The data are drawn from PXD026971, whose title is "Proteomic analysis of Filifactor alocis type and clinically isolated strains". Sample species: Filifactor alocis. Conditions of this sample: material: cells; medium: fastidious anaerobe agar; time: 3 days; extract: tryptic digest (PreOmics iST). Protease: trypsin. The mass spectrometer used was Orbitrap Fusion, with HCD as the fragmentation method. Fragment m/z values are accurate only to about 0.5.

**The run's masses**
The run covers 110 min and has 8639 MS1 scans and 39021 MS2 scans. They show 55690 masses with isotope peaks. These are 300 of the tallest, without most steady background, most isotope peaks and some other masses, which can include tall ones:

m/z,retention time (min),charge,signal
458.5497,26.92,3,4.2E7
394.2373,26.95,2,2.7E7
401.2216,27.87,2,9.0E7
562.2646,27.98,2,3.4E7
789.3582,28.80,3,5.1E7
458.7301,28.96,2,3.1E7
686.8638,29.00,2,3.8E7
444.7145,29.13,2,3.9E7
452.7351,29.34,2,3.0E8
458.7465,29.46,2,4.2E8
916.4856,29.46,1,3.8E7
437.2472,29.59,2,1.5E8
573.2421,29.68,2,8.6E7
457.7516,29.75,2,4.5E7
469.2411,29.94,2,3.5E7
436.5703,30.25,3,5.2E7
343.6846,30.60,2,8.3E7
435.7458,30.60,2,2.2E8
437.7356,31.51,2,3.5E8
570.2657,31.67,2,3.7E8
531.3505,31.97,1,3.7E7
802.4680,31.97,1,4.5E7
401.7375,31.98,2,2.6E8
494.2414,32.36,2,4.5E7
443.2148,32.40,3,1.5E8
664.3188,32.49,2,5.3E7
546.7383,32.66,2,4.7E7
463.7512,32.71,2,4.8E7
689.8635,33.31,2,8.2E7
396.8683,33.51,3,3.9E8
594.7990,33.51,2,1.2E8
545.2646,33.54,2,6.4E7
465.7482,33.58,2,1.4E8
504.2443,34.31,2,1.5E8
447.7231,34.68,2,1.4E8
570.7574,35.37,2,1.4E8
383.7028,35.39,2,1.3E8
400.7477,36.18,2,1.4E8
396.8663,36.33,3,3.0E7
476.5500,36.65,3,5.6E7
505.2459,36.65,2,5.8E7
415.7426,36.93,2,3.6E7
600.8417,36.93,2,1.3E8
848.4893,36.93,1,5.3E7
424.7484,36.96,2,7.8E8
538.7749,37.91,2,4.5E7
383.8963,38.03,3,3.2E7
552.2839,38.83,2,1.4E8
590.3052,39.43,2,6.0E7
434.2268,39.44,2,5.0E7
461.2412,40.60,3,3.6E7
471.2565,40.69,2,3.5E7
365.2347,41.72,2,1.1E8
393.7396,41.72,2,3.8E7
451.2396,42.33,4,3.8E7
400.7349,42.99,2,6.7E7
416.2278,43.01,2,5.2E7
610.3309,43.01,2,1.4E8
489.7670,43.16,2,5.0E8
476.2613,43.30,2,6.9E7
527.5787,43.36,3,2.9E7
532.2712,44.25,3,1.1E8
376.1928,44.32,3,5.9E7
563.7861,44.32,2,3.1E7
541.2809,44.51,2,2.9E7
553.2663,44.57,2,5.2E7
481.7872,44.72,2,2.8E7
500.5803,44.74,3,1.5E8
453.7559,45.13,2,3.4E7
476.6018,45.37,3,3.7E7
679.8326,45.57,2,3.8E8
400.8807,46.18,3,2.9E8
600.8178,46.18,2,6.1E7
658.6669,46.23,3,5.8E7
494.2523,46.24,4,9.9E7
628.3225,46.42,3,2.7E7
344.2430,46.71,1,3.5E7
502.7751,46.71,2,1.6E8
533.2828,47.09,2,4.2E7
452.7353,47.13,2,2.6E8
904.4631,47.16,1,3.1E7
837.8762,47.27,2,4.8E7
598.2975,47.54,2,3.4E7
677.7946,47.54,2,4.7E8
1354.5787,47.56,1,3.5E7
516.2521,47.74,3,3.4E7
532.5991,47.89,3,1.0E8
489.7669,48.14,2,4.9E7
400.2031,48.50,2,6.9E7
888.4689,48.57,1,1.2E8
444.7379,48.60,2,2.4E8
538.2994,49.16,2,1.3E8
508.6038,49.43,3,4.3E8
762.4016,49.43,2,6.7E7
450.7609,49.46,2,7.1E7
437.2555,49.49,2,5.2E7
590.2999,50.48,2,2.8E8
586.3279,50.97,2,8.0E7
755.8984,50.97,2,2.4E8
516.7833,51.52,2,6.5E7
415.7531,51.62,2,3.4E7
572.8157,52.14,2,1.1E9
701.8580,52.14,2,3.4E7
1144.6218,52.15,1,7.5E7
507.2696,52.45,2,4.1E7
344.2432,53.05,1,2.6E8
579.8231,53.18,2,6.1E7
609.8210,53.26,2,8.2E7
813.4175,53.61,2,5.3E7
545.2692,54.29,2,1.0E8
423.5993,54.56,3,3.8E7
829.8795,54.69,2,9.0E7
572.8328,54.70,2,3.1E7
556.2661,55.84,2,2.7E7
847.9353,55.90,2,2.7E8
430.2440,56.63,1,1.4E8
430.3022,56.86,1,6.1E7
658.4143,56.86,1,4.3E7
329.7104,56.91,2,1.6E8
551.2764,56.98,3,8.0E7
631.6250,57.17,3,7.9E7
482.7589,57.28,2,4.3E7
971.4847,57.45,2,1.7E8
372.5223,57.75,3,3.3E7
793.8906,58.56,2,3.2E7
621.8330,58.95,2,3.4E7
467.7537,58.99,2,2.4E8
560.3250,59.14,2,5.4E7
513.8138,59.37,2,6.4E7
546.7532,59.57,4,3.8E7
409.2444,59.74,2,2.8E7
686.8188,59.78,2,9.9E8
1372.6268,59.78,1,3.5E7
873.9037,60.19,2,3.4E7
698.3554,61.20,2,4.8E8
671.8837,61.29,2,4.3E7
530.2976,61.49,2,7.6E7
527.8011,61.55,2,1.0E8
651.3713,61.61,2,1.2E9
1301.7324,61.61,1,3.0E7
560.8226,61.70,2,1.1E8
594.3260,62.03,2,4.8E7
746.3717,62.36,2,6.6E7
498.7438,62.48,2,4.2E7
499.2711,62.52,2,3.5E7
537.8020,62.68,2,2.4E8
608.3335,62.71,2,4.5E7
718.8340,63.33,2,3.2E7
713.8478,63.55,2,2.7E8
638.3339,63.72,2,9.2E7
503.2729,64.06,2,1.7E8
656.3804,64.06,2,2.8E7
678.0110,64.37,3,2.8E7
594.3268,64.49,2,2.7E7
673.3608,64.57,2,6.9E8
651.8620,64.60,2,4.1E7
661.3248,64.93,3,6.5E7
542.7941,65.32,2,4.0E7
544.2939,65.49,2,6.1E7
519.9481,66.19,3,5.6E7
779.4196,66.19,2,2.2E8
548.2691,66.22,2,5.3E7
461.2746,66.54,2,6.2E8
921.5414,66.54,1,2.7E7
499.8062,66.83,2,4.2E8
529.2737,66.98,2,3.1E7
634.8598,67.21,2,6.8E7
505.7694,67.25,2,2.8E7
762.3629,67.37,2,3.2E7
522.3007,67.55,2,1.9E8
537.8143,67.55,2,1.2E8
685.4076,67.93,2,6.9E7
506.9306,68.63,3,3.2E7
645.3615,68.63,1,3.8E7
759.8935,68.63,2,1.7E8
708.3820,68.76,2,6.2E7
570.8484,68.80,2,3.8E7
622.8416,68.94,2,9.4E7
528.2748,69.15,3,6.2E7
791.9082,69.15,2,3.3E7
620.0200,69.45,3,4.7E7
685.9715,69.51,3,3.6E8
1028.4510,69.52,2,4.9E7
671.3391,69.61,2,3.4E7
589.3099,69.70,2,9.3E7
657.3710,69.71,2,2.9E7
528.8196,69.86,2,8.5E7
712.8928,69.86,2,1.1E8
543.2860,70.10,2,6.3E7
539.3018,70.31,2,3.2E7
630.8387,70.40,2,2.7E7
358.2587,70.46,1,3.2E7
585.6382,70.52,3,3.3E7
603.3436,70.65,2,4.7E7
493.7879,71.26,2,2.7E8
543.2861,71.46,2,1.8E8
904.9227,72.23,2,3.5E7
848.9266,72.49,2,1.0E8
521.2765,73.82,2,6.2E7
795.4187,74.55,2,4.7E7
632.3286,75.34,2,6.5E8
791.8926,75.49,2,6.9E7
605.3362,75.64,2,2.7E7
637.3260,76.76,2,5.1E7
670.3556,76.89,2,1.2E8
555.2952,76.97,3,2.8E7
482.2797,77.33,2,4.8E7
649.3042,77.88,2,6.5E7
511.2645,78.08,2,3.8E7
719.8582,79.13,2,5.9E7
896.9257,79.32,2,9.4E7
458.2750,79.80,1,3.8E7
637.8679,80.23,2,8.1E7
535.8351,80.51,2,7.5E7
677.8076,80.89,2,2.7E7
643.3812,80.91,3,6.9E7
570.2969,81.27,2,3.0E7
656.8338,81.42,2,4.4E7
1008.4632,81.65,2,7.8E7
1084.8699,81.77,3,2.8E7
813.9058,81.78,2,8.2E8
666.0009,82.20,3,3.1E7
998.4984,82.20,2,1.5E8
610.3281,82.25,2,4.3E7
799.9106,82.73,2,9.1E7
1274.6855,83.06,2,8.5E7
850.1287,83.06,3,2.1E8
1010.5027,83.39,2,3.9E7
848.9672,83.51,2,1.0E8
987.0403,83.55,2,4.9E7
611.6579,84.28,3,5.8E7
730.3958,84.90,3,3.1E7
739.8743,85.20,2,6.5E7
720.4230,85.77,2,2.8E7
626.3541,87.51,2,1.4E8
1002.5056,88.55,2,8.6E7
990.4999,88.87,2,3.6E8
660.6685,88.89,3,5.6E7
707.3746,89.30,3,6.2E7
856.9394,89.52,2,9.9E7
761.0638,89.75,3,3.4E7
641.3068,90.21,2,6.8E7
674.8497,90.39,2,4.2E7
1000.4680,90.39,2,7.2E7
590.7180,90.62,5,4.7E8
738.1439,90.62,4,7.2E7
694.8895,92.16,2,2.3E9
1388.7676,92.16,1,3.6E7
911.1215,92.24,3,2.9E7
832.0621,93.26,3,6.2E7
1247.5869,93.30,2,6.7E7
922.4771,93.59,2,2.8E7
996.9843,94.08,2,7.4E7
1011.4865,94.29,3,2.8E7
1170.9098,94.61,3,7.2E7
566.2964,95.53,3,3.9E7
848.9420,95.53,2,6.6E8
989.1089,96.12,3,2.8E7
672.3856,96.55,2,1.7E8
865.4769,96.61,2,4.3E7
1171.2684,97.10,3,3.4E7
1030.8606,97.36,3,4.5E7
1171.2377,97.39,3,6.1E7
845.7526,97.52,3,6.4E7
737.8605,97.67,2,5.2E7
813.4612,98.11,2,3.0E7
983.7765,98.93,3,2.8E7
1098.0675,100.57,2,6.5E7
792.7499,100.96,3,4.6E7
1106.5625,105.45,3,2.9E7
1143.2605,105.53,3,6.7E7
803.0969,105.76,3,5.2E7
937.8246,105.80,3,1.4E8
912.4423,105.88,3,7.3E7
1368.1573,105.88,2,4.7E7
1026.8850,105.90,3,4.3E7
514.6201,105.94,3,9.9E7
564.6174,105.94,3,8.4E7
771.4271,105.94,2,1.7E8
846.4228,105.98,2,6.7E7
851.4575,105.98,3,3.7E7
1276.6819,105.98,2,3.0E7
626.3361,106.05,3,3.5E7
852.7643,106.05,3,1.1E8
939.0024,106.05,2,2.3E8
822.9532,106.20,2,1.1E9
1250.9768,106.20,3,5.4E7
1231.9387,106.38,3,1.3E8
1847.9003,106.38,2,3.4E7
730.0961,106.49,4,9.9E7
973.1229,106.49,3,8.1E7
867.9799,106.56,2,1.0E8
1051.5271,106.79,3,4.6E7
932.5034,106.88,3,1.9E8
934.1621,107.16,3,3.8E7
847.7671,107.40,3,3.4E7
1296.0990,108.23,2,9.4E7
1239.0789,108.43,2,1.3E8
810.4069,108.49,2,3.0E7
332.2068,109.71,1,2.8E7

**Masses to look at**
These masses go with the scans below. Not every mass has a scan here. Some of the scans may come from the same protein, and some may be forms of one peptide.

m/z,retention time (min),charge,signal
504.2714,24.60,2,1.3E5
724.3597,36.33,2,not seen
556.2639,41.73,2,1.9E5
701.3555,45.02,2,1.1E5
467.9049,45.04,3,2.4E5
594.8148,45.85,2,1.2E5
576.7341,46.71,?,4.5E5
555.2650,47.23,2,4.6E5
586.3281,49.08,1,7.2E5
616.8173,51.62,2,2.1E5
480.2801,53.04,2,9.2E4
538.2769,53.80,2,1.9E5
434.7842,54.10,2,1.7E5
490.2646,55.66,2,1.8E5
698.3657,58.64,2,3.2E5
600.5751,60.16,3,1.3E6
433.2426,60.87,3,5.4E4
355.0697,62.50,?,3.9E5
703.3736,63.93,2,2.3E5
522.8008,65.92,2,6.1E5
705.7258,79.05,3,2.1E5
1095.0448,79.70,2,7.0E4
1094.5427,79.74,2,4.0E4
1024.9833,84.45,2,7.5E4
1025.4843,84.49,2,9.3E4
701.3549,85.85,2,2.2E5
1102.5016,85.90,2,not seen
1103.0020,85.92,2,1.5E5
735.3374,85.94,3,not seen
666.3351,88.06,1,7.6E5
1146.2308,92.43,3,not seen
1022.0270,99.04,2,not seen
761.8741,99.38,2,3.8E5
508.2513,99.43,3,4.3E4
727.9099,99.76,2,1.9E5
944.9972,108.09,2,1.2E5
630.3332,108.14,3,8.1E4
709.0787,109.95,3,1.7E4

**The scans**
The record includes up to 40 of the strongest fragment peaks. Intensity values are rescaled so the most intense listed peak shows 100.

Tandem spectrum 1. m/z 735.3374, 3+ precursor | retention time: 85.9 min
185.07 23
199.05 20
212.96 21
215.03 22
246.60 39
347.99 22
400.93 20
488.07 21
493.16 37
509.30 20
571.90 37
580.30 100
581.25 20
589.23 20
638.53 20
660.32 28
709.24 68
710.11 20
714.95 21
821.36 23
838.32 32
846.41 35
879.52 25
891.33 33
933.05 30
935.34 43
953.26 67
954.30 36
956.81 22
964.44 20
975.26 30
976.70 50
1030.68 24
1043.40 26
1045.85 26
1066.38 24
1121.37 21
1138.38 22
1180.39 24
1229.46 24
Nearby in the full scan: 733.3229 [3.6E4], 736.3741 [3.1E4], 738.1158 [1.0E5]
Fragment ions:
mz,ion
493.16,y4
580.30,y5 +S
709.24,y6 +E
838.32,y7 +E
953.26,y8 +D
1066.38,y9 +L
1229.46,y10 +Y
185.07,b4^2
660.32,b6 +YQ
846.41,b7 +W
975.26,b8 +E
1138.38,b9 +Y
821.36,y7-NH3
933.05,b16-H2O^2
581.25,y5 isotope
710.11,y6 isotope
954.30,y8 isotope
Interpretation: APLSYQWEYLDEESGNFR
Confidence in the match: 99%
Source protein: SLH domain-containing protein (HMPREF0389_00223, D6GRL7)

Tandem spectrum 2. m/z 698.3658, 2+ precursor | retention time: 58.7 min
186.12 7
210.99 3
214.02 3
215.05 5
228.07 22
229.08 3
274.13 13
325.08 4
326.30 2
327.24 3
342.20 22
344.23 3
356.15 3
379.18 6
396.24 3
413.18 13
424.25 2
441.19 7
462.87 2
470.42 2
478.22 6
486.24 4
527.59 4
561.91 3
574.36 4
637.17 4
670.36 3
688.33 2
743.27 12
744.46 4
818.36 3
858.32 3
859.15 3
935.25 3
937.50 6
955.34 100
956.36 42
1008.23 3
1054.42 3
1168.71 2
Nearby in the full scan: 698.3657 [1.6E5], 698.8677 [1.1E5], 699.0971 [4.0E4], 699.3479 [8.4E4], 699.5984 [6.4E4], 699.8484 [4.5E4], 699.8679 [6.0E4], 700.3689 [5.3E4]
Fragment ions:
mz,ion
274.13,y2 +VR
486.24,y4 +PD
743.27,y7 +GSI
858.32,y8 +D
955.34,y9 +P
478.22,y9^2
1054.42,y10 +V
1168.71,y11 +N
228.07,b2 +LN
342.20,b3 +N
441.19,b4 +V
937.50,y9-H2O
210.99,b2-NH3
325.08,b3-NH3
424.25,b4-NH3
413.18,a4
744.46,y7 isotope
956.36,y9 isotope
Interpretation: LNNVPDGSIPDVR
Confidence in the match: 99%
Source protein: SLH domain-containing protein (HMPREF0389_00223, D6GRL7)

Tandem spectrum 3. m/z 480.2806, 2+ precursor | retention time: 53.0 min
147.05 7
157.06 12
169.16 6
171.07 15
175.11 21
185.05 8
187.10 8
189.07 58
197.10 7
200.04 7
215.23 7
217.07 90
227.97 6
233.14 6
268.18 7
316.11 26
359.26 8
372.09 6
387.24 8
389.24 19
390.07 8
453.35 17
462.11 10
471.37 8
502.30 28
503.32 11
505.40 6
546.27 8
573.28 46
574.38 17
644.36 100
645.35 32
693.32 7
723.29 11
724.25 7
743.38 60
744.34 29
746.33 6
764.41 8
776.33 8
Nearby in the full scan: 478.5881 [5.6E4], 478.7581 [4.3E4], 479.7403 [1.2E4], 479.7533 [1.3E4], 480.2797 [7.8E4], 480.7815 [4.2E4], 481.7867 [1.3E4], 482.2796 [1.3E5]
Fragment ions:
mz,ion
175.11,y1 +R
389.24,y3 +LT
502.30,y4 +I
573.28,y5 +A
644.36,y6 +A
743.38,y7 +V
217.07,b2 +SE
316.11,b3 +V
387.24,b4 +A
157.06,y1-H2O
200.04,b2-NH3
189.07,a2
471.37,precursor-H2O^2
503.32,y4 isotope
574.38,y5 isotope
645.35,y6 isotope
744.34,y7 isotope
Interpretation: SEVAAILTR
Confidence in the match: 99%
Source protein: SLH domain-containing protein (HMPREF0389_00223, D6GRL7)

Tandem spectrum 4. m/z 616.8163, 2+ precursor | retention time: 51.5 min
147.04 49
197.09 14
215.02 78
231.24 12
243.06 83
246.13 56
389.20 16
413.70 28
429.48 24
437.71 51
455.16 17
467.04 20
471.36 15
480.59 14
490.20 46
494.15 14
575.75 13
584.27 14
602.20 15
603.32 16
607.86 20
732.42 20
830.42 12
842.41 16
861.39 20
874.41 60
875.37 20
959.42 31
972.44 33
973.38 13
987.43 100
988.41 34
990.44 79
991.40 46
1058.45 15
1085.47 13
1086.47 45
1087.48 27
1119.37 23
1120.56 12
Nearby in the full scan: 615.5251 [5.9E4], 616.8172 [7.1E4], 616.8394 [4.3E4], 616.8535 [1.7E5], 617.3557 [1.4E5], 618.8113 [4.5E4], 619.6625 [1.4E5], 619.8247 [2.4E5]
Fragment ions:
mz,ion
147.04,y1 +K
389.20,y3 +IE
490.20,y4 +T
603.32,y5 +I
732.42,y6 +E
861.39,y7 +E
990.44,y8 +E
1119.37,y9 +E
243.06,b2 +LE
1086.47,b9
215.02,a2
602.20,a5
1058.45,a9
607.86,precursor-H2O^2
991.40,y8 isotope
1087.48,b9 isotope
1120.56,y9 isotope
Interpretation: LEEEEITIEK
Confidence in the match: 99%
Source protein: GTPase Obg (obg, D6GSC6)

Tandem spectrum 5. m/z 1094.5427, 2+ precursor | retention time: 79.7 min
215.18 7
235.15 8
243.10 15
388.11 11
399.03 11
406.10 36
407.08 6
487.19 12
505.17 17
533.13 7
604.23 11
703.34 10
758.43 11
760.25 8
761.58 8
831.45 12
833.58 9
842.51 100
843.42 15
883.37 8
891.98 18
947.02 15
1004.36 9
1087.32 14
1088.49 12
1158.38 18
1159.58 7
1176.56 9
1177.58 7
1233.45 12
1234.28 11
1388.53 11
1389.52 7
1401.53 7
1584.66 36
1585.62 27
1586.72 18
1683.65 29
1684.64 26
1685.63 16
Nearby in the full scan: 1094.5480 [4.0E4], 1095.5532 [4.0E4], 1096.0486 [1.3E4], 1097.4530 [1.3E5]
Fragment ions:
mz,ion
1004.36,y10
1176.56,y12 +GD
1233.45,y13 +G
1401.53,y15 +PA
1683.65,y19
842.51,y19^2
891.98,y20^2 +V
243.10,b2 +EI
406.10,b3 +Y
505.17,b4 +V
1158.38,y12-H2O
833.58,y19-H2O^2
388.11,b3-H2O
487.19,b4-H2O
215.18,a2
758.43,y7-H2O or y17^2
407.08,b3 isotope
1177.58,y12 isotope
1234.28,y13 isotope
1684.64,y19 isotope
Interpretation: EIYVPAGGPAGGDGGNGGNIIFR
Confidence in the match: 90%
Source protein: GTPase Obg (obg, D6GSC6)

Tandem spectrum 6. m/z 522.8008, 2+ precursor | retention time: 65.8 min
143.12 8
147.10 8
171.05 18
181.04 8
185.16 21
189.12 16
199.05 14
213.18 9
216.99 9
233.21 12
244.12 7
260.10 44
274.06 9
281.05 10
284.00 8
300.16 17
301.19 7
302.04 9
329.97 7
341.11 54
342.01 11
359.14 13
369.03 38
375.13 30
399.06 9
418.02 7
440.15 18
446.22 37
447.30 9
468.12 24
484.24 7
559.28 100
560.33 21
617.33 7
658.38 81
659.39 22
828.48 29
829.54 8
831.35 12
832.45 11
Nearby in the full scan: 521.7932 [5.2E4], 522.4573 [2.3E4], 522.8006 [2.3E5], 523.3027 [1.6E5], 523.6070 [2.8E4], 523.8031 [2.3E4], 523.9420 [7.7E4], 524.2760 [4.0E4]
Fragment ions:
mz,ion
147.10,y1 +K
260.10,y2 +L
375.13,y3 +D
446.22,y4 +A
559.28,y5 +L
658.38,y6 +V
329.97,y6^2
828.48,y8 +GL
216.99,b2 +ES
274.06,b3 +G
199.05,b2-H2O
369.03,b4-H2O
468.12,b5-H2O
189.12,a2
359.14,a4
447.30,y4 isotope
560.33,y5 isotope
659.39,y6 isotope
829.54,y8 isotope
Interpretation: ESGLVLADLK
Confidence in the match: 99%
Source protein: GTPase Obg (obg, D6GSC6)

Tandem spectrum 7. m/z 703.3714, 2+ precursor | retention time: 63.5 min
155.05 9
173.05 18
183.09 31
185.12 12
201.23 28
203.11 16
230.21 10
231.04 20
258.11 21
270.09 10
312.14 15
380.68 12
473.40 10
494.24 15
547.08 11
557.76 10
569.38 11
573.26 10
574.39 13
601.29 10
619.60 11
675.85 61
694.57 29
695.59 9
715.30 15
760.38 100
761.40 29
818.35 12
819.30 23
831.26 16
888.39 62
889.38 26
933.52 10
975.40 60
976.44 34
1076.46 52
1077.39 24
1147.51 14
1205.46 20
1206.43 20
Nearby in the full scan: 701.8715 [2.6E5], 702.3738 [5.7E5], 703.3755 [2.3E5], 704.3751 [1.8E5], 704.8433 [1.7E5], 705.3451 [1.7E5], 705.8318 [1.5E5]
Fragment ions:
mz,ion
760.38,y6
380.68,y6^2
831.26,y7 +A
888.39,y8 +G
975.40,y9 +S
1076.46,y10 +T
1205.46,y11 +E
183.09,b2-H2O
312.14,b3-H2O
173.05,a2
715.30,a8
694.57,precursor-H2O^2
761.40,y6 isotope
889.38,y8 isotope
976.44,y9 isotope
1077.39,y10 isotope
Interpretation: VTETSGAPFEIVR
Confidence in the match: 99%
Source protein: SLH domain-containing protein (HMPREF0389_00223, D6GRL7)

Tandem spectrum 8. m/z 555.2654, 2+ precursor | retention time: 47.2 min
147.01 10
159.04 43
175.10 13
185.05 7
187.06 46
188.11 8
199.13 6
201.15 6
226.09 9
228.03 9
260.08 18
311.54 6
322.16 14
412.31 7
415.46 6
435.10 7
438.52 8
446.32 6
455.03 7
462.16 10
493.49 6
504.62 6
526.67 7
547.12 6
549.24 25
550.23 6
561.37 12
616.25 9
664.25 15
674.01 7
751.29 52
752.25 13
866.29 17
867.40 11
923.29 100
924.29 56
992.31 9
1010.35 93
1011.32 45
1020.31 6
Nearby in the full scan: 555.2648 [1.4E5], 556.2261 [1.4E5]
Fragment ions:
mz,ion
175.10,y1 +R
322.16,y2 +F
435.10,y3 +L
549.24,y4 +N
664.25,y5 +D
751.29,y6 +S
866.29,y7 +D
923.29,y8 +G
462.16,y8^2
1010.35,y9 +S
187.06,b2 +VS
992.31,y9-H2O
226.09,b3-H2O
159.04,a2
550.23,y4 isotope
752.25,y6 isotope
867.40,y7 isotope
924.29,y8 isotope
1011.32,y9 isotope
Interpretation: VSGDSDNLFR
Confidence in the match: 99%
Source protein: SLH domain-containing protein (HMPREF0389_00223, D6GRL7)

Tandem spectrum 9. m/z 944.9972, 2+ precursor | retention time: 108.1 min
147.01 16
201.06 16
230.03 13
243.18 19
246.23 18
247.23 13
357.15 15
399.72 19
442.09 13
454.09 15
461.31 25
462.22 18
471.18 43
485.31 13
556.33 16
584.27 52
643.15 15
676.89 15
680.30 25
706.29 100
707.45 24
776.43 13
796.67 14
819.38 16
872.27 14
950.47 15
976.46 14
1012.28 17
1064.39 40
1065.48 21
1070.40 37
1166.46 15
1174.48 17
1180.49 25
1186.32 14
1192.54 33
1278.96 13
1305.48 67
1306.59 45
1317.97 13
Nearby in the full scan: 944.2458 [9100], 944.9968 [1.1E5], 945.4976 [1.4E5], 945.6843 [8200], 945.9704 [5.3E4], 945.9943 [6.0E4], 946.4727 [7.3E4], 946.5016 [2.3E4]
Fragment ions:
mz,ion
147.01,y1 +K
246.23,y2 +V
462.22,y4 +TD
706.29,y6 +PF
819.38,y7 +L
950.47,y8 +M
1064.39,y9 +N
1192.54,y10 +Q
1305.48,y11 +I
357.15,b3 +DLQ
471.18,b4 +N
584.27,b5 +I
1070.40,b9
1174.48,y10-H2O
454.09,b4-NH3
680.30,b6-NH3
1166.46,b10-NH3
201.06,a2
556.33,a5
707.45,y6 isotope
1065.48,y9 isotope
1306.59,y11 isotope
Interpretation: DLQNIIQNMLPFTDVK
Confidence in the match: 99%
Source protein: SLH domain-containing protein (HMPREF0389_00223, D6GRL7)

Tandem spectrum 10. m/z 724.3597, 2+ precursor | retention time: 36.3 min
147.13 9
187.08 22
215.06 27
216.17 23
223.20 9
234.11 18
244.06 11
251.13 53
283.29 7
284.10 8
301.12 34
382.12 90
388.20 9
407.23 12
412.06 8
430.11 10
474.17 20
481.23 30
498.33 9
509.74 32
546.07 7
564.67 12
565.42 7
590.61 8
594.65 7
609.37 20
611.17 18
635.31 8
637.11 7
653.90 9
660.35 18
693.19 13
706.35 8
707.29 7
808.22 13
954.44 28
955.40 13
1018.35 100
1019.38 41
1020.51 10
Fragment ions:
mz,ion
147.13,y1 +K
301.12,y3 +PG
388.20,y4 +S
546.07,y6 +SA
693.19,y7 +M(+15.99)
808.22,y8 +D
1018.35,y10 +PI
509.74,y10^2
215.06,b2 +IT
430.11,b4 +SQ
564.67,y11-H2O^2
412.06,b4-H2O
187.08,a2
1019.38,y10 isotope
Interpretation: ITSQPIDM(+15.99)SASPGK
Confidence in the match: 99%
Source protein: SLH domain-containing protein (HMPREF0389_00223, D6GRL7)

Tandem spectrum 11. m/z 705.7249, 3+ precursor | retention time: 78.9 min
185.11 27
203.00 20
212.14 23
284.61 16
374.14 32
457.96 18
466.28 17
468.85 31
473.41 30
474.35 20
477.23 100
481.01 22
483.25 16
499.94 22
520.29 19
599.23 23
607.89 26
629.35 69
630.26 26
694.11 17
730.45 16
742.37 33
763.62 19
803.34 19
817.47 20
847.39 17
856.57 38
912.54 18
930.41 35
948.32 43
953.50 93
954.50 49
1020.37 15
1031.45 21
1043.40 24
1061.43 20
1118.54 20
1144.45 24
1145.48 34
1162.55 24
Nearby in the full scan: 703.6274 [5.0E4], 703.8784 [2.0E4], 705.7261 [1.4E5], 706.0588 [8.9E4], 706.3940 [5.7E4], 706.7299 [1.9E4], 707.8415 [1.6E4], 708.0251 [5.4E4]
Fragment ions:
mz,ion
374.14,y3 +NLK
473.41,y4 +V
629.35,y6 +GV
742.37,y7 +L
856.57,y8 +N
953.50,y9 +P
477.23,y9^2
185.11,b2 +IA
599.23,b5 +NYH
847.39,b7 +FT
948.32,b8 +T
1061.43,b9 +L
1162.55,b10 +T
930.41,b8-H2O
954.50,y9 isotope
Interpretation: IANYHFTTLTPNLGVVNLK
Confidence in the match: 99%
Source protein: GTPase Obg (obg, D6GSC6)

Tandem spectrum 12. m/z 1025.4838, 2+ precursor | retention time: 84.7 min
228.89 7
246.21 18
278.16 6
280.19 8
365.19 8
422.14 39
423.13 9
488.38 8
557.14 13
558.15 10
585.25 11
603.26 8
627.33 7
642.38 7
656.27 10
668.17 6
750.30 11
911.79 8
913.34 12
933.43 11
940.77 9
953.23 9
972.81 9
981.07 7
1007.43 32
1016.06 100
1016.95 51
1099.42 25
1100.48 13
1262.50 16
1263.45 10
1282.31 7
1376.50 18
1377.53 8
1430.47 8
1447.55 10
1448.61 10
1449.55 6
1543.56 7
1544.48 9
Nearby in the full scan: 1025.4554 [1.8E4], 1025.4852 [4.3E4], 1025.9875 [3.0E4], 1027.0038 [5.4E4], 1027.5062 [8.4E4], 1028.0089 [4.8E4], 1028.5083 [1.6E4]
Fragment ions:
mz,ion
246.21,y2 +VK
488.38,y4 +LE
603.26,y5 +D
750.30,y6 +F
913.34,y7 +Y
1099.42,y9 +GE
1262.50,y10 +Y
1376.50,y11 +N
1447.55,y12 +A
1007.43,b10
1430.47,y12-NH3
365.19,b4-NH3
422.14,b5-NH3
656.27,b7-NH3
933.43,b9-NH3
1282.31,b12-NH3
1543.56,b14-H2O
1544.48,b14-NH3
585.25,y5-H2O or b6-NH3
1016.06,precursor-H2O^2
423.13,b5-NH3 isotope
1100.48,y9 isotope
1263.45,y10 isotope
1377.53,y11 isotope
1448.61,y12 isotope
Interpretation: QPVGGYANYGEYFDLEVK isolated at M+1
Confidence in the match: 98%
Source protein: SLH domain-containing protein (HMPREF0389_00223, D6GRL7)

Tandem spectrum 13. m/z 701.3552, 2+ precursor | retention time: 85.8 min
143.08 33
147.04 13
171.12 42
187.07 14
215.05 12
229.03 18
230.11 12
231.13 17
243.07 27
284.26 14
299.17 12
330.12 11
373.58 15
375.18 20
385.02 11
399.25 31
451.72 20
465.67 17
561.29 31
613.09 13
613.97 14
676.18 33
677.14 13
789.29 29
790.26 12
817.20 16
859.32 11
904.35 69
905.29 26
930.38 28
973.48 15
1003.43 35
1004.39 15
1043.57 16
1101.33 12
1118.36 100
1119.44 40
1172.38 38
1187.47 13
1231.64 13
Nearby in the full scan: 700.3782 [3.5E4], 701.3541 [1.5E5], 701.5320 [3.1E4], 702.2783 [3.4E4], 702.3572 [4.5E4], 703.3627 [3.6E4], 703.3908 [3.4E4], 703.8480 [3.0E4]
Fragment ions:
mz,ion
147.04,y1 +K
375.18,y3 +NN
561.29,y4 +W
676.18,y5 +D
789.29,y6 +L
904.35,y7 +D
1003.43,y8 +V
1118.36,y9 +D
1231.64,y10 +I
171.12,b2 +GL
284.26,b3 +I
399.25,b4 +D
613.09,b6 +VD
243.07,y2-H2O
143.08,a2
677.14,y5 isotope
790.26,y6 isotope
905.29,y7 isotope
1004.39,y8 isotope
1119.44,y9 isotope
Interpretation: GLIDVDLDWNNK
Confidence in the match: 99%
Source protein: SLH domain-containing protein (HMPREF0389_00223, D6GRL7)

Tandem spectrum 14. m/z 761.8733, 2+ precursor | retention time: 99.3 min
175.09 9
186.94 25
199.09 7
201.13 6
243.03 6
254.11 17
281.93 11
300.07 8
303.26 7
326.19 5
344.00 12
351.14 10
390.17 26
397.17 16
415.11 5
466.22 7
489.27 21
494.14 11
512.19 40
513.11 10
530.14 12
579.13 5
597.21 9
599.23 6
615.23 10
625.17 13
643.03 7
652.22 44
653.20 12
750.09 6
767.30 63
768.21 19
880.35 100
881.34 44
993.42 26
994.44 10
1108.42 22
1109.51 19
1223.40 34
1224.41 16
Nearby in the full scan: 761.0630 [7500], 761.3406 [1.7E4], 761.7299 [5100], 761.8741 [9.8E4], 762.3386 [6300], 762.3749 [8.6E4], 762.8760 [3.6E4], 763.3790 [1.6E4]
Fragment ions:
mz,ion
175.09,y1 +R
303.26,y2 +Q
390.17,y3 +S
489.27,y4 +V
652.22,y5 +Y
767.30,y6 +D
880.35,y7 +L
993.42,y8 +I
1108.42,y9 +D
1223.40,y10 +D
186.94,b2 +EG
300.07,b3 +L
415.11,b4 +D
530.14,b5 +D
643.03,b6 +I
281.93,b3-H2O
397.17,b4-H2O
512.19,b5-H2O
625.17,b6-H2O
615.23,a6
513.11,b5-H2O isotope
653.20,y5 isotope
768.21,y6 isotope
881.34,y7 isotope
994.44,y8 isotope
1109.51,y9 isotope
1224.41,y10 isotope
Interpretation: EGLDDILDYVSQR
Confidence in the match: 99%
Source protein: GTPase Obg (obg, D6GSC6)

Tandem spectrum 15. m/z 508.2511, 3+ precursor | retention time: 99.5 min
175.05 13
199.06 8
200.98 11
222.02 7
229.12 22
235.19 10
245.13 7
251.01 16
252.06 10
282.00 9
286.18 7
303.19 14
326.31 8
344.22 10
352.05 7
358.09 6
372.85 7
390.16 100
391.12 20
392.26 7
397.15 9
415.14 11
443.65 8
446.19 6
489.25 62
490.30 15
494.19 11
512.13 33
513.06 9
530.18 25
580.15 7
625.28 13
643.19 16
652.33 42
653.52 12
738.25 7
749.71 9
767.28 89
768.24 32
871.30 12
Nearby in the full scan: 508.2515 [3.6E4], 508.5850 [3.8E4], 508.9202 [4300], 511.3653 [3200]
The same neutral mass as scan 14, in a different charge state and at about the same time. Shared peaks include that scan's b5, b6, y1, y2, y3, y4, y5 and y6.
Fragment ions:
mz,ion
175.05,y1 +R
303.19,y2 +Q
390.16,y3 +S
489.25,y4 +V
245.13,y4^2
652.33,y5 +Y
767.28,y6 +D
415.14,b4
530.18,b5 +D
643.19,b6 +I
871.30,b8 +LD
286.18,y2-NH3
397.15,b4-H2O
512.13,b5-H2O
625.28,b6-H2O
738.25,b7-H2O
391.12,y3 isotope
490.30,y4 isotope
513.06,b5-H2O isotope
653.52,y5 isotope
768.24,y6 isotope
Interpretation: EGLDDILDYVSQR
Confidence in the match: 99%
Source protein: GTPase Obg (obg, D6GSC6)

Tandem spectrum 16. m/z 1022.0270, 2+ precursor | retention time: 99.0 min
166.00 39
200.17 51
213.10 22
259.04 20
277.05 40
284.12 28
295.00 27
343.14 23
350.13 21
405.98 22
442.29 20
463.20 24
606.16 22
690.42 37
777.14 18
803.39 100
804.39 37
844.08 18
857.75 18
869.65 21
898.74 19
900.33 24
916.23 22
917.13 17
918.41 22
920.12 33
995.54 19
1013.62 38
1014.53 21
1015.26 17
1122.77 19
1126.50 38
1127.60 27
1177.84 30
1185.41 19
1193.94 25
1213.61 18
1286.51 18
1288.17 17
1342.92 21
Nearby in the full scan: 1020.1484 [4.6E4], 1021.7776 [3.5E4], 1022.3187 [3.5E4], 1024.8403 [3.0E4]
Fragment ions:
mz,ion
166.00,y1 +M(+15.99)
295.00,y2 +E
213.10,b2 +VL
350.13,b3 +H
463.20,b4 +L
690.42,b6 +LN
803.39,b7 +L
1213.61,b11
277.05,y2-H2O
405.98,y3-H2O
995.54,b9-H2O
804.39,b7 isotope
Interpretation: VLHLLNLPIISENYEEM(+15.99)
Confidence in the match: 99%
Source protein: pyridoxal kinase (HMPREF0389_00428, D6GS72)

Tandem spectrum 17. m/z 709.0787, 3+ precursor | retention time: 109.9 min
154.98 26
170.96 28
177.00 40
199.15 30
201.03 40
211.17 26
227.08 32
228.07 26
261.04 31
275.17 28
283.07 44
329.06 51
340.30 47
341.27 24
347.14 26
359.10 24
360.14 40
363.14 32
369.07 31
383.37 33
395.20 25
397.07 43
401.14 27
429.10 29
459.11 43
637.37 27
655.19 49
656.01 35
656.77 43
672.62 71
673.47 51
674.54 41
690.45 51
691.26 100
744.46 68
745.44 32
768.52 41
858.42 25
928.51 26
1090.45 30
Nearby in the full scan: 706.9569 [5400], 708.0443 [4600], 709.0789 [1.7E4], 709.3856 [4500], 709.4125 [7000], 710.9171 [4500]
Fragment ions: none made
Interpretation: unidentified

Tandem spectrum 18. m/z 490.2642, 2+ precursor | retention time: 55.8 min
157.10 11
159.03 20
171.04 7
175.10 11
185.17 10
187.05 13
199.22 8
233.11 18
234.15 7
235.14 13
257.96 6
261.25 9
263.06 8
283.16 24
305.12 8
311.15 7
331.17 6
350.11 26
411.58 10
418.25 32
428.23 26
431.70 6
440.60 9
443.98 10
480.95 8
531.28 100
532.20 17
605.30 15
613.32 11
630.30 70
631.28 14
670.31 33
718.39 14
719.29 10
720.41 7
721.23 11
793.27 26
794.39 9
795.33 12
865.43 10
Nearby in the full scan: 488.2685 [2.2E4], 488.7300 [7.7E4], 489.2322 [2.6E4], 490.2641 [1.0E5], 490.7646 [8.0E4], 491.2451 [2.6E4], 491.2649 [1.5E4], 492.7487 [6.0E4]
Fragment ions:
mz,ion
175.10,y1 +R
331.17,y3 +GV
418.25,y4 +S
531.28,y5 +L
630.30,y6 +V
187.05,b2 +DA
350.11,b3 +Y
157.10,y1-H2O
613.32,y6-NH3
159.03,a2
532.20,y5 isotope
Interpretation: DAYVLSGVR
Confidence in the match: 99%
Source protein: GTPase Obg (obg, D6GSC6)

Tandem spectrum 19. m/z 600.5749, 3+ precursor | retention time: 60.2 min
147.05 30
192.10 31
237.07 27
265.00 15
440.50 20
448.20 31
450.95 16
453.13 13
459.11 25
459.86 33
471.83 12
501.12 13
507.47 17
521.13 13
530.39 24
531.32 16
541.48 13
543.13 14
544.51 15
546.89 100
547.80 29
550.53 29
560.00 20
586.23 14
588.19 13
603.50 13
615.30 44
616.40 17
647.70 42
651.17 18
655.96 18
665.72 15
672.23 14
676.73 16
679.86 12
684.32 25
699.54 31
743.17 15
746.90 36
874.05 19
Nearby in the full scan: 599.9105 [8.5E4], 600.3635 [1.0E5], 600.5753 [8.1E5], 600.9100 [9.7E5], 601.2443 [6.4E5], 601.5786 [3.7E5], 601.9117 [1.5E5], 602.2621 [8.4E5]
Fragment ions: none made
Interpretation: no confident match

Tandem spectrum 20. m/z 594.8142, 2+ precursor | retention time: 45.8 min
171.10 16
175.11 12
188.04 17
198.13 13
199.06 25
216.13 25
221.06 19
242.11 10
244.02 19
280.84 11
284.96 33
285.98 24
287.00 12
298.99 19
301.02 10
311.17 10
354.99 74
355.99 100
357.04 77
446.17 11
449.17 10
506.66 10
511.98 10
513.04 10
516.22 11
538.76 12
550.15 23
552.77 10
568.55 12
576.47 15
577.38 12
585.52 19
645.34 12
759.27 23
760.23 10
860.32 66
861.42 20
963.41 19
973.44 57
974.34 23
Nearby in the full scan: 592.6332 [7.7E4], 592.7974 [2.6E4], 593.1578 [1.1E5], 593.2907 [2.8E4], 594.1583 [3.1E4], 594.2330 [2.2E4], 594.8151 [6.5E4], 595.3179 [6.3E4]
Fragment ions:
mz,ion
175.11,y1 +R
516.22,y4 +ELV
645.34,y5 +E
759.27,y6 +N
860.32,y7 +T
973.44,y8 +L
216.13,b2 +NT
198.13,b2-H2O
199.06,b2-NH3
311.17,b3-H2O
188.04,a2
301.02,a3
760.23,y6 isotope
861.42,y7 isotope
974.34,y8 isotope
Interpretation: NTLTNEELVR
Confidence in the match: 98%
Source protein: Uncharacterized protein (HMPREF0389_01501, D6GTR2)

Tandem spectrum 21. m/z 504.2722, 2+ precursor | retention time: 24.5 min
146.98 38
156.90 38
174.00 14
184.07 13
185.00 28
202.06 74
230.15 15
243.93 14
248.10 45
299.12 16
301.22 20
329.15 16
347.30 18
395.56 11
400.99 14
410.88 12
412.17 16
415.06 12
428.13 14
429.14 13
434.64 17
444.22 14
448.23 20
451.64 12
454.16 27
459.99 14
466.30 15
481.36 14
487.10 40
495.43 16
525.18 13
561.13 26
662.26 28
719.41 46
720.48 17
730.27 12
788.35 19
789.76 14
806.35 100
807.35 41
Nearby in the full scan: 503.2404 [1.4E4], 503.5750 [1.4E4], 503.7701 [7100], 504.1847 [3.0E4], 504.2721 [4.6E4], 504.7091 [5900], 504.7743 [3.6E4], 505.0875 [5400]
Fragment ions:
mz,ion
146.98,y1 +K
248.10,y2 +T
347.30,y3 +V
448.23,y4 +T
561.13,y5 +L
662.26,y6 +T
719.41,y7 +G
806.35,y8 +S
202.06,b2 +SN
230.15,y2-H2O
184.07,b2-H2O
185.00,b2-NH3
174.00,a2
329.15,b4-NH3 or y3-H2O
495.43,precursor-H2O^2
720.48,y7 isotope
807.35,y8 isotope
Interpretation: SNSGTLTVTK
Confidence in the match: 99%
Source protein: SLH domain-containing protein (HMPREF0389_00223, D6GRL7)

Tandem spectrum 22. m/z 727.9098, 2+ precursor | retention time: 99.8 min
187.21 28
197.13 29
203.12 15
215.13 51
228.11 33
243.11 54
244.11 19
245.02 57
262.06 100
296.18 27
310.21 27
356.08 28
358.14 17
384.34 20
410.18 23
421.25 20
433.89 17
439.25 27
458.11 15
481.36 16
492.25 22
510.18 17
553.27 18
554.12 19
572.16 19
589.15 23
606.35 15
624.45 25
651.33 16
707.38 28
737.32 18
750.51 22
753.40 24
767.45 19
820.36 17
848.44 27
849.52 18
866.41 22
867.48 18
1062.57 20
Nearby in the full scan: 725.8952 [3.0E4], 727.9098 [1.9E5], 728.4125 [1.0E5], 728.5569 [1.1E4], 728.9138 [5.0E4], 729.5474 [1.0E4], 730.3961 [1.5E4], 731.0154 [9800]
Fragment ions:
mz,ion
262.06,y2 +NE
589.15,y5 +ITL
243.11,b2 +EL
356.08,b3 +I
767.45,b7
866.41,b8 +V
245.02,y2-NH3
358.14,y3-NH3
458.11,y4-H2O
572.16,y5-NH3
439.25,b4-H2O
553.27,b5-H2O
554.12,b5-NH3
651.33,b6-NH3
848.44,b8-H2O
1062.57,b10-H2O
215.13,a2
849.52,b8-H2O isotope
Interpretation: ELITNPVVITLNE
Confidence in the match: 90%
Source protein: SLH domain-containing protein (HMPREF0389_00223, D6GRL7)

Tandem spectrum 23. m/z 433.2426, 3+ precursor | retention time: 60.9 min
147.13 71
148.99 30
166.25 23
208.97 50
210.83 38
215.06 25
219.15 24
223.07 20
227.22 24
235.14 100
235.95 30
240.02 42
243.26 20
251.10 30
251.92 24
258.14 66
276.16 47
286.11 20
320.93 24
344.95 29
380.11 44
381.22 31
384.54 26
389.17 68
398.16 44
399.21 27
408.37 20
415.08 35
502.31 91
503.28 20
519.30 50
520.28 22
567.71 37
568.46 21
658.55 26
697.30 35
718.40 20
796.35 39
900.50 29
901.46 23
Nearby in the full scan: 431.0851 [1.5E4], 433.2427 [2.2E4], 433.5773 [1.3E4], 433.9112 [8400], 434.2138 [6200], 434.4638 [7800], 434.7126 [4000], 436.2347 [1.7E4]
Fragment ions:
mz,ion
147.13,y1 +K
276.16,y2 +E
389.17,y3 +L
502.31,y4 +L
900.50,y8
519.30,y9^2 +H
567.71,y10^2 +P
398.16,b3 +YPH
697.30,b6 +IEG
796.35,b7 +V
380.11,b3-H2O
320.93,b5^2 or y6-H2O^2
503.28,y4 isotope
Interpretation: YPHIEGVLLEK
Confidence in the match: 99%
Source protein: pyridoxal kinase (HMPREF0389_00428, D6GS72)

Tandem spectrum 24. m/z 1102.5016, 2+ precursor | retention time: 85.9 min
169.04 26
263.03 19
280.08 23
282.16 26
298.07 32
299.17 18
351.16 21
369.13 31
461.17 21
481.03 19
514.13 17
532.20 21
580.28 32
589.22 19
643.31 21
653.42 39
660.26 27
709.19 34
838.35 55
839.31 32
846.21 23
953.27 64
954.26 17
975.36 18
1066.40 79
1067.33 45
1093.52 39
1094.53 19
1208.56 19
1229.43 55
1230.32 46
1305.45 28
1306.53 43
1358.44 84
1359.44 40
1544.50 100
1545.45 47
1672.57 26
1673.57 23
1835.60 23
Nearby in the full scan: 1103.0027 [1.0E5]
Same neutral mass as scan 1, at another charge and at about the same time. Shared peaks include scan 1's b7, b8, y5, y6, y7, y8, y9 and y10.
Fragment ions:
mz,ion
580.28,y5
709.19,y6 +E
838.35,y7 +E
953.27,y8 +D
1066.40,y9 +L
1229.43,y10 +Y
1358.44,y11 +E
1544.50,y12 +W
1672.57,y13 +Q
1835.60,y14 +Y
169.04,b2 +AP
282.16,b3 +L
369.13,b4 +S
532.20,b5 +Y
660.26,b6 +Q
846.21,b7 +W
975.36,b8 +E
351.16,b4-H2O
514.13,b5-H2O
643.31,b6-NH3
1093.52,precursor-H2O^2
839.31,y7 isotope
954.26,y8 isotope
1067.33,y9 isotope
1230.32,y10 isotope
1359.44,y11 isotope
1545.45,y12 isotope
1673.57,y13 isotope
Interpretation: APLSYQWEYLDEESGNFR
Confidence in the match: 99%
Source protein: SLH domain-containing protein (HMPREF0389_00223, D6GRL7)

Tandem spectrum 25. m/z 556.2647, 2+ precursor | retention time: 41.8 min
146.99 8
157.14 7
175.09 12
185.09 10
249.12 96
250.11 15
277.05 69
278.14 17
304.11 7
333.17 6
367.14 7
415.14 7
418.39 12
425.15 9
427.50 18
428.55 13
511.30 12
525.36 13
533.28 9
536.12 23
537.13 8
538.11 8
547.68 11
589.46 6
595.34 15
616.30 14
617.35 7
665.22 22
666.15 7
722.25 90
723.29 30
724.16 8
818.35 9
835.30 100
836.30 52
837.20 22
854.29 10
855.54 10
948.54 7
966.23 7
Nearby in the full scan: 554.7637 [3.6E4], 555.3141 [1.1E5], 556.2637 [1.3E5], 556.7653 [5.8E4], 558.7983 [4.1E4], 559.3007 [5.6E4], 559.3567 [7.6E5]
Fragment ions:
mz,ion
175.09,y1 +R
536.12,y4 +SC(+57.02)N
665.22,y5 +E
333.17,y5^2
722.25,y6 +G
835.30,y7 +L
418.39,y7^2
948.54,y8 +L
277.05,b2 +YL
157.14,y1-H2O
818.35,y7-NH3
249.12,a2
537.13,y4 isotope
666.15,y5 isotope
723.29,y6 isotope
836.30,y7 isotope
Interpretation: YLLGESC(+57.02)NR
Confidence in the match: 99%
Source protein: pyridoxal kinase (HMPREF0389_00428, D6GS72)

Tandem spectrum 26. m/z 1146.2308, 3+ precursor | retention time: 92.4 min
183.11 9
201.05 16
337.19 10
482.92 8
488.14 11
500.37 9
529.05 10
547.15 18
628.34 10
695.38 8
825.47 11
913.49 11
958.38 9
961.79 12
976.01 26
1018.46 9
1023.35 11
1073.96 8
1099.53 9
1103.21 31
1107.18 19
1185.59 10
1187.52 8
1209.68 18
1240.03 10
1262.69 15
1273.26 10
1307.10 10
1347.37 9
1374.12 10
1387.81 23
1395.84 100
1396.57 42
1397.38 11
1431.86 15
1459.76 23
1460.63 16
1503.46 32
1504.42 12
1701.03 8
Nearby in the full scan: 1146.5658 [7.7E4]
Fragment ions:
mz,ion
488.14,y4
913.49,y7 +YFD
1099.53,y9 +GE
1262.69,y10 +Y
1103.21,y19^2
1347.37,y23^2
1395.84,y24^2 +P
1459.76,y26^2 +GA
1503.46,y27^2 +S
201.05,b2 +VT
1387.81,b13
183.11,b2-H2O
500.37,b5-H2O
628.34,b7-H2O
Interpretation: VTETSGAPFEIVRQPVGGYANYGEYFDLEVK isolated at M+1
Confidence in the match: 85%
Not ruled out: something unlisted (confidence 15%)
Source protein: SLH domain-containing protein (HMPREF0389_00223, D6GRL7)

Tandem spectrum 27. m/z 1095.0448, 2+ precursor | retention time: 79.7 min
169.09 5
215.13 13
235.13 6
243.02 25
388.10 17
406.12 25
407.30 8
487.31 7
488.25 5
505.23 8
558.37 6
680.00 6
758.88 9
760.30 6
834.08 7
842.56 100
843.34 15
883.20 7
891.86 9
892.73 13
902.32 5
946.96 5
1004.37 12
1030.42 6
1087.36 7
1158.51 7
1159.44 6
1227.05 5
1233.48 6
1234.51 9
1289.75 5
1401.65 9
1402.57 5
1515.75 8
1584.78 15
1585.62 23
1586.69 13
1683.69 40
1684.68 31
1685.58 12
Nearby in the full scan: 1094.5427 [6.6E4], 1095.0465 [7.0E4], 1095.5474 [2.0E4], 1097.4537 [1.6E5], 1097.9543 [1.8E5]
Fragment ions:
mz,ion
1004.37,y10
1233.48,y13 +GGD
1401.65,y15 +PA
1515.75,y17 +GG
1586.69,y18 +A
1683.69,y19 +P
842.56,y19^2
891.86,y20^2 +V
1030.42,y22^2 +IY
243.02,b2 +EI
406.12,b3 +Y
505.23,b4 +V
1158.51,y12-H2O
388.10,b3-H2O
487.31,b4-H2O
215.13,a2
407.30,b3 isotope
1402.57,y15 isotope
1684.68,y19 isotope
Interpretation: EIYVPAGGPAGGDGGNGGNIIFR isolated at M+1
Confidence in the match: 90%
Source protein: GTPase Obg (obg, D6GSC6)

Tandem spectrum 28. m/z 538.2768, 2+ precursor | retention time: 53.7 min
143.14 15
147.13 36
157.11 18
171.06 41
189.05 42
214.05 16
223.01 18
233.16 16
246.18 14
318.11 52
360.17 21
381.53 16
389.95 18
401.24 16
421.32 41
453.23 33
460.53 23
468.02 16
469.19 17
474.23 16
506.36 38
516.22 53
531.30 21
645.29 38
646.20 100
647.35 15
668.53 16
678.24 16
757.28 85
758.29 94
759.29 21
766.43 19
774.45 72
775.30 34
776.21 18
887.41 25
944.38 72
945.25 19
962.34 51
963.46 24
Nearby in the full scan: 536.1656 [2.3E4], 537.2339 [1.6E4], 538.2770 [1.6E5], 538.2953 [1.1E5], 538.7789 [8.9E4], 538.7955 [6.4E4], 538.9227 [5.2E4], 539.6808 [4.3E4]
Fragment ions:
mz,ion
147.13,y1 +K
246.18,y2 +V
474.23,y4 +DL
531.30,y5 +G
646.20,y6 +D
774.45,y7 +Q
887.41,y8 +I
944.38,y9 +G
189.05,b2 +MG
171.06,b2-H2O
647.35,y6 isotope
775.30,y7 isotope
945.25,y9 isotope
Interpretation: MGIQDGDLVK
Confidence in the match: 99%
Source protein: GTPase Obg (obg, D6GSC6)

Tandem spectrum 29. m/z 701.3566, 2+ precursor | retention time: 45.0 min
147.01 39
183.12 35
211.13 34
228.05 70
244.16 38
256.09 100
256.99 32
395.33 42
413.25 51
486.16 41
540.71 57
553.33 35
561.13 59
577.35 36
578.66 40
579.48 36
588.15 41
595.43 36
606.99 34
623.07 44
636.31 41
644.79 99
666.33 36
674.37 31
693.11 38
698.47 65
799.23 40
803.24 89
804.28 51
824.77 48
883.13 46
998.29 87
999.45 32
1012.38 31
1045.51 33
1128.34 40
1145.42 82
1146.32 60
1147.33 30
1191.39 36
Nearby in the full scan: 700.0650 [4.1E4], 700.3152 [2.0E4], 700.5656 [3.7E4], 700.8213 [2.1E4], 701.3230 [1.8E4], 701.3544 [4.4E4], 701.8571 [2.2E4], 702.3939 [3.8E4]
Fragment ions:
mz,ion
147.01,y1 +K
553.33,y4 +YNE
666.33,y5 +L
803.24,y6 +H
1045.51,y8 +EL
644.79,y10^2 +NE
228.05,b2 +IN
486.16,b4 +EE
1012.38,b8
211.13,b2-NH3
804.28,y6 isotope
Interpretation: INEELHLYNEK
Confidence in the match: 99%
Source protein: GTPase Obg (obg, D6GSC6)

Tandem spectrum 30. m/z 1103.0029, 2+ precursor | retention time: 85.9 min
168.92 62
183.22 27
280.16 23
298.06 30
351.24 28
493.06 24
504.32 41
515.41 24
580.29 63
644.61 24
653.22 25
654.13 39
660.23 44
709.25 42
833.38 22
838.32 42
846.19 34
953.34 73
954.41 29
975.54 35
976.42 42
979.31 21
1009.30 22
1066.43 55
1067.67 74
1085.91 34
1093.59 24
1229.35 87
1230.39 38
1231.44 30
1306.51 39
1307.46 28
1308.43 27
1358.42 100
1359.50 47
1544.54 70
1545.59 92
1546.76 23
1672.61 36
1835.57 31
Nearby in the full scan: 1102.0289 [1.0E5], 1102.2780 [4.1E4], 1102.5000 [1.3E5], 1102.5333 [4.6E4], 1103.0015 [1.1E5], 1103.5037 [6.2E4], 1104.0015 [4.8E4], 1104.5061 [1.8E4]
Fragment ions:
mz,ion
493.06,y4
580.29,y5 +S
709.25,y6 +E
838.32,y7 +E
953.34,y8 +D
1066.43,y9 +L
1229.35,y10 +Y
1358.42,y11 +E
1544.54,y12 +W
1672.61,y13 +Q
1835.57,y14 +Y
168.92,b2 +AP
660.23,b6
846.19,b7 +W
975.54,b8 +E
1009.30,y16-H2O^2
351.24,b4-H2O
1093.59,precursor-H2O^2
954.41,y8 isotope
1230.39,y10 isotope
1359.50,y11 isotope
Interpretation: APLSYQWEYLDEESGNFR isolated at M+1
Confidence in the match: 99%
Source protein: SLH domain-containing protein (HMPREF0389_00223, D6GRL7)

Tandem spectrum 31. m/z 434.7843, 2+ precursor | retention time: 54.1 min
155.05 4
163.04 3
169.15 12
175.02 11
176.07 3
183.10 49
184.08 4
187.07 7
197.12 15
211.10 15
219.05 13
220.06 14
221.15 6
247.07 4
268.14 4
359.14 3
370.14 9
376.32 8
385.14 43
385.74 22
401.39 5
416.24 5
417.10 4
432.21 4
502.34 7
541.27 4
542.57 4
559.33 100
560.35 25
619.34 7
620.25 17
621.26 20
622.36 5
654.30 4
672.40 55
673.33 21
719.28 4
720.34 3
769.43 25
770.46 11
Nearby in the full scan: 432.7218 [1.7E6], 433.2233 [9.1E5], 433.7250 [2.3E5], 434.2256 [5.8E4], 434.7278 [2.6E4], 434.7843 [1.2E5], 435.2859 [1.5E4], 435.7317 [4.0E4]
Fragment ions:
mz,ion
175.02,y1 +R
401.39,y3 +II
502.34,y4 +T
559.33,y5 +G
672.40,y6 +I
769.43,y7 +P
385.14,y7^2
197.12,b2 +VP
541.27,y5-H2O
169.15,a2
560.35,y5 isotope
673.33,y6 isotope
770.46,y7 isotope
Interpretation: VPIGTIIR
Confidence in the match: 95%
Source protein: GTPase Obg (obg, D6GSC6)

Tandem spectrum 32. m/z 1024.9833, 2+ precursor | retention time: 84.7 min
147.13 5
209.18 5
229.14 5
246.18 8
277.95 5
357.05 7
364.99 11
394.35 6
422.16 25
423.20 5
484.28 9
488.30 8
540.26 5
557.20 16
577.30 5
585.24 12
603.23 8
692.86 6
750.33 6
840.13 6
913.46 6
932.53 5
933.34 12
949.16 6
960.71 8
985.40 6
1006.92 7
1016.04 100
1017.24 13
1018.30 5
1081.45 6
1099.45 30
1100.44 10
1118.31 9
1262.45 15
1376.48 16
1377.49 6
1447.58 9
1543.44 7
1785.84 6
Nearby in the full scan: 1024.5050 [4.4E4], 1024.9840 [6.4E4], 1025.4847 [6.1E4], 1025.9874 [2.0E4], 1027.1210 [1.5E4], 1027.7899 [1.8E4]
Fragment ions:
mz,ion
147.13,y1 +K
246.18,y2 +V
488.30,y4 +LE
603.23,y5 +D
750.33,y6 +F
913.46,y7 +Y
1099.45,y9 +GE
1262.45,y10 +Y
1376.48,y11 +N
1447.58,y12 +A
960.71,y17^2
229.14,y2-NH3
357.05,y3-H2O
1081.45,y9-H2O
209.18,b2-NH3
364.99,b4-NH3
422.16,b5-NH3
933.34,b9-NH3
1118.31,b11-H2O
1543.44,b14-H2O
1785.84,b16-H2O
585.24,b6-NH3 or y5-H2O
1016.04,precursor-H2O^2
423.20,b5-NH3 isotope
1100.44,y9 isotope
1377.49,y11 isotope
Interpretation: QPVGGYANYGEYFDLEVK
Confidence in the match: 99%
Source protein: SLH domain-containing protein (HMPREF0389_00223, D6GRL7)

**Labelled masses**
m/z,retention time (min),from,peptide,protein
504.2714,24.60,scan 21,SNSGTLTVTK,SLH domain-containing protein (D6GRL7)
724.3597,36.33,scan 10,ITSQPIDM(+15.99)SASPGK,SLH domain-containing protein (D6GRL7)
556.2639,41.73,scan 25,YLLGESC(+57.02)NR,pyridoxal kinase (D6GS72)
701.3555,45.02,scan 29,INEELHLYNEK,obg
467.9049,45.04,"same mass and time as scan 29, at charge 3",INEELHLYNEK,obg
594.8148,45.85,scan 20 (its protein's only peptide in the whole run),NTLTNEELVR,Uncharacterized protein (D6GTR2) (rests on one peptide)
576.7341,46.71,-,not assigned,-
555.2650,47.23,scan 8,VSGDSDNLFR,SLH domain-containing protein (D6GRL7)
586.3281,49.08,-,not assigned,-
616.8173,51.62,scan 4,LEEEEITIEK,obg
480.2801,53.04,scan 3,SEVAAILTR,SLH domain-containing protein (D6GRL7)
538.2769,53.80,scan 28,MGIQDGDLVK,obg
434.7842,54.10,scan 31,VPIGTIIR,obg
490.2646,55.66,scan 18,DAYVLSGVR,obg
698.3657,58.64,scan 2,LNNVPDGSIPDVR,SLH domain-containing protein (D6GRL7)
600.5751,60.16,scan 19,not assigned,-
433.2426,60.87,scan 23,YPHIEGVLLEK,pyridoxal kinase (D6GS72)
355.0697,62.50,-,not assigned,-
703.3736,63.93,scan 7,VTETSGAPFEIVR,SLH domain-containing protein (D6GRL7)
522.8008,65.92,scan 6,ESGLVLADLK,obg
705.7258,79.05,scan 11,IANYHFTTLTPNLGVVNLK,obg
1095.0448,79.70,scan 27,EIYVPAGGPAGGDGGNGGNIIFR isolated at M+1,obg
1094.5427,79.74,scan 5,EIYVPAGGPAGGDGGNGGNIIFR,obg
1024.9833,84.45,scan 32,QPVGGYANYGEYFDLEVK,SLH domain-containing protein (D6GRL7)
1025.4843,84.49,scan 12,QPVGGYANYGEYFDLEVK isolated at M+1,SLH domain-containing protein (D6GRL7)
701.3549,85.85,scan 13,GLIDVDLDWNNK,SLH domain-containing protein (D6GRL7)
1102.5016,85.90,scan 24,APLSYQWEYLDEESGNFR,SLH domain-containing protein (D6GRL7)
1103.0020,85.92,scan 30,APLSYQWEYLDEESGNFR isolated at M+1,SLH domain-containing protein (D6GRL7)
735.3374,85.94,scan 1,APLSYQWEYLDEESGNFR,SLH domain-containing protein (D6GRL7)
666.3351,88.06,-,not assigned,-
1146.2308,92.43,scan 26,VTETSGAPFEIVRQPVGGYANYGEYFDLEVK isolated at M+1,SLH domain-containing protein (D6GRL7)
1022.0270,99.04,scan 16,VLHLLNLPIISENYEEM(+15.99),pyridoxal kinase (D6GS72)
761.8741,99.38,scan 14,EGLDDILDYVSQR,obg
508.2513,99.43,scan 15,EGLDDILDYVSQR,obg
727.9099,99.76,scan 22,ELITNPVVITLNE,SLH domain-containing protein (D6GRL7)
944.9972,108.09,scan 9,DLQNIIQNMLPFTDVK,SLH domain-containing protein (D6GRL7)
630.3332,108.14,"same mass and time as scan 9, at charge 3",DLQNIIQNMLPFTDVK,SLH domain-containing protein (D6GRL7)
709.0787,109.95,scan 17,not assigned,-

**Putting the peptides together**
- Scans 1, 2, 3, 7, 8, 9, 10, 12, 13, 21, 22, 24, 26, 30 and 32: 12 peptides of SLH domain-containing protein (HMPREF0389_00223, D6GRL7). These scans cover residues 29-44, 118-129, 150-162, 198-206, 245-262, 307-316, 401-424, 496-526 and 584-596 of its 596 residues.
- Scans 4, 5, 6, 11, 14, 15, 18, 27, 28, 29 and 31: 9 peptides of GTPase Obg (obg, D6GSC6). These scans cover residues 25-47, 89-96, 99-108, 185-203, 261-271, 316-328, 353-362, 365-373 and 408-417 of its 427 residues.
- Scans 16, 23 and 25: 3 peptides of pyridoxal kinase (HMPREF0389_00428, D6GS72). These scans cover residues 152-160 and 267-294 of its 294 residues.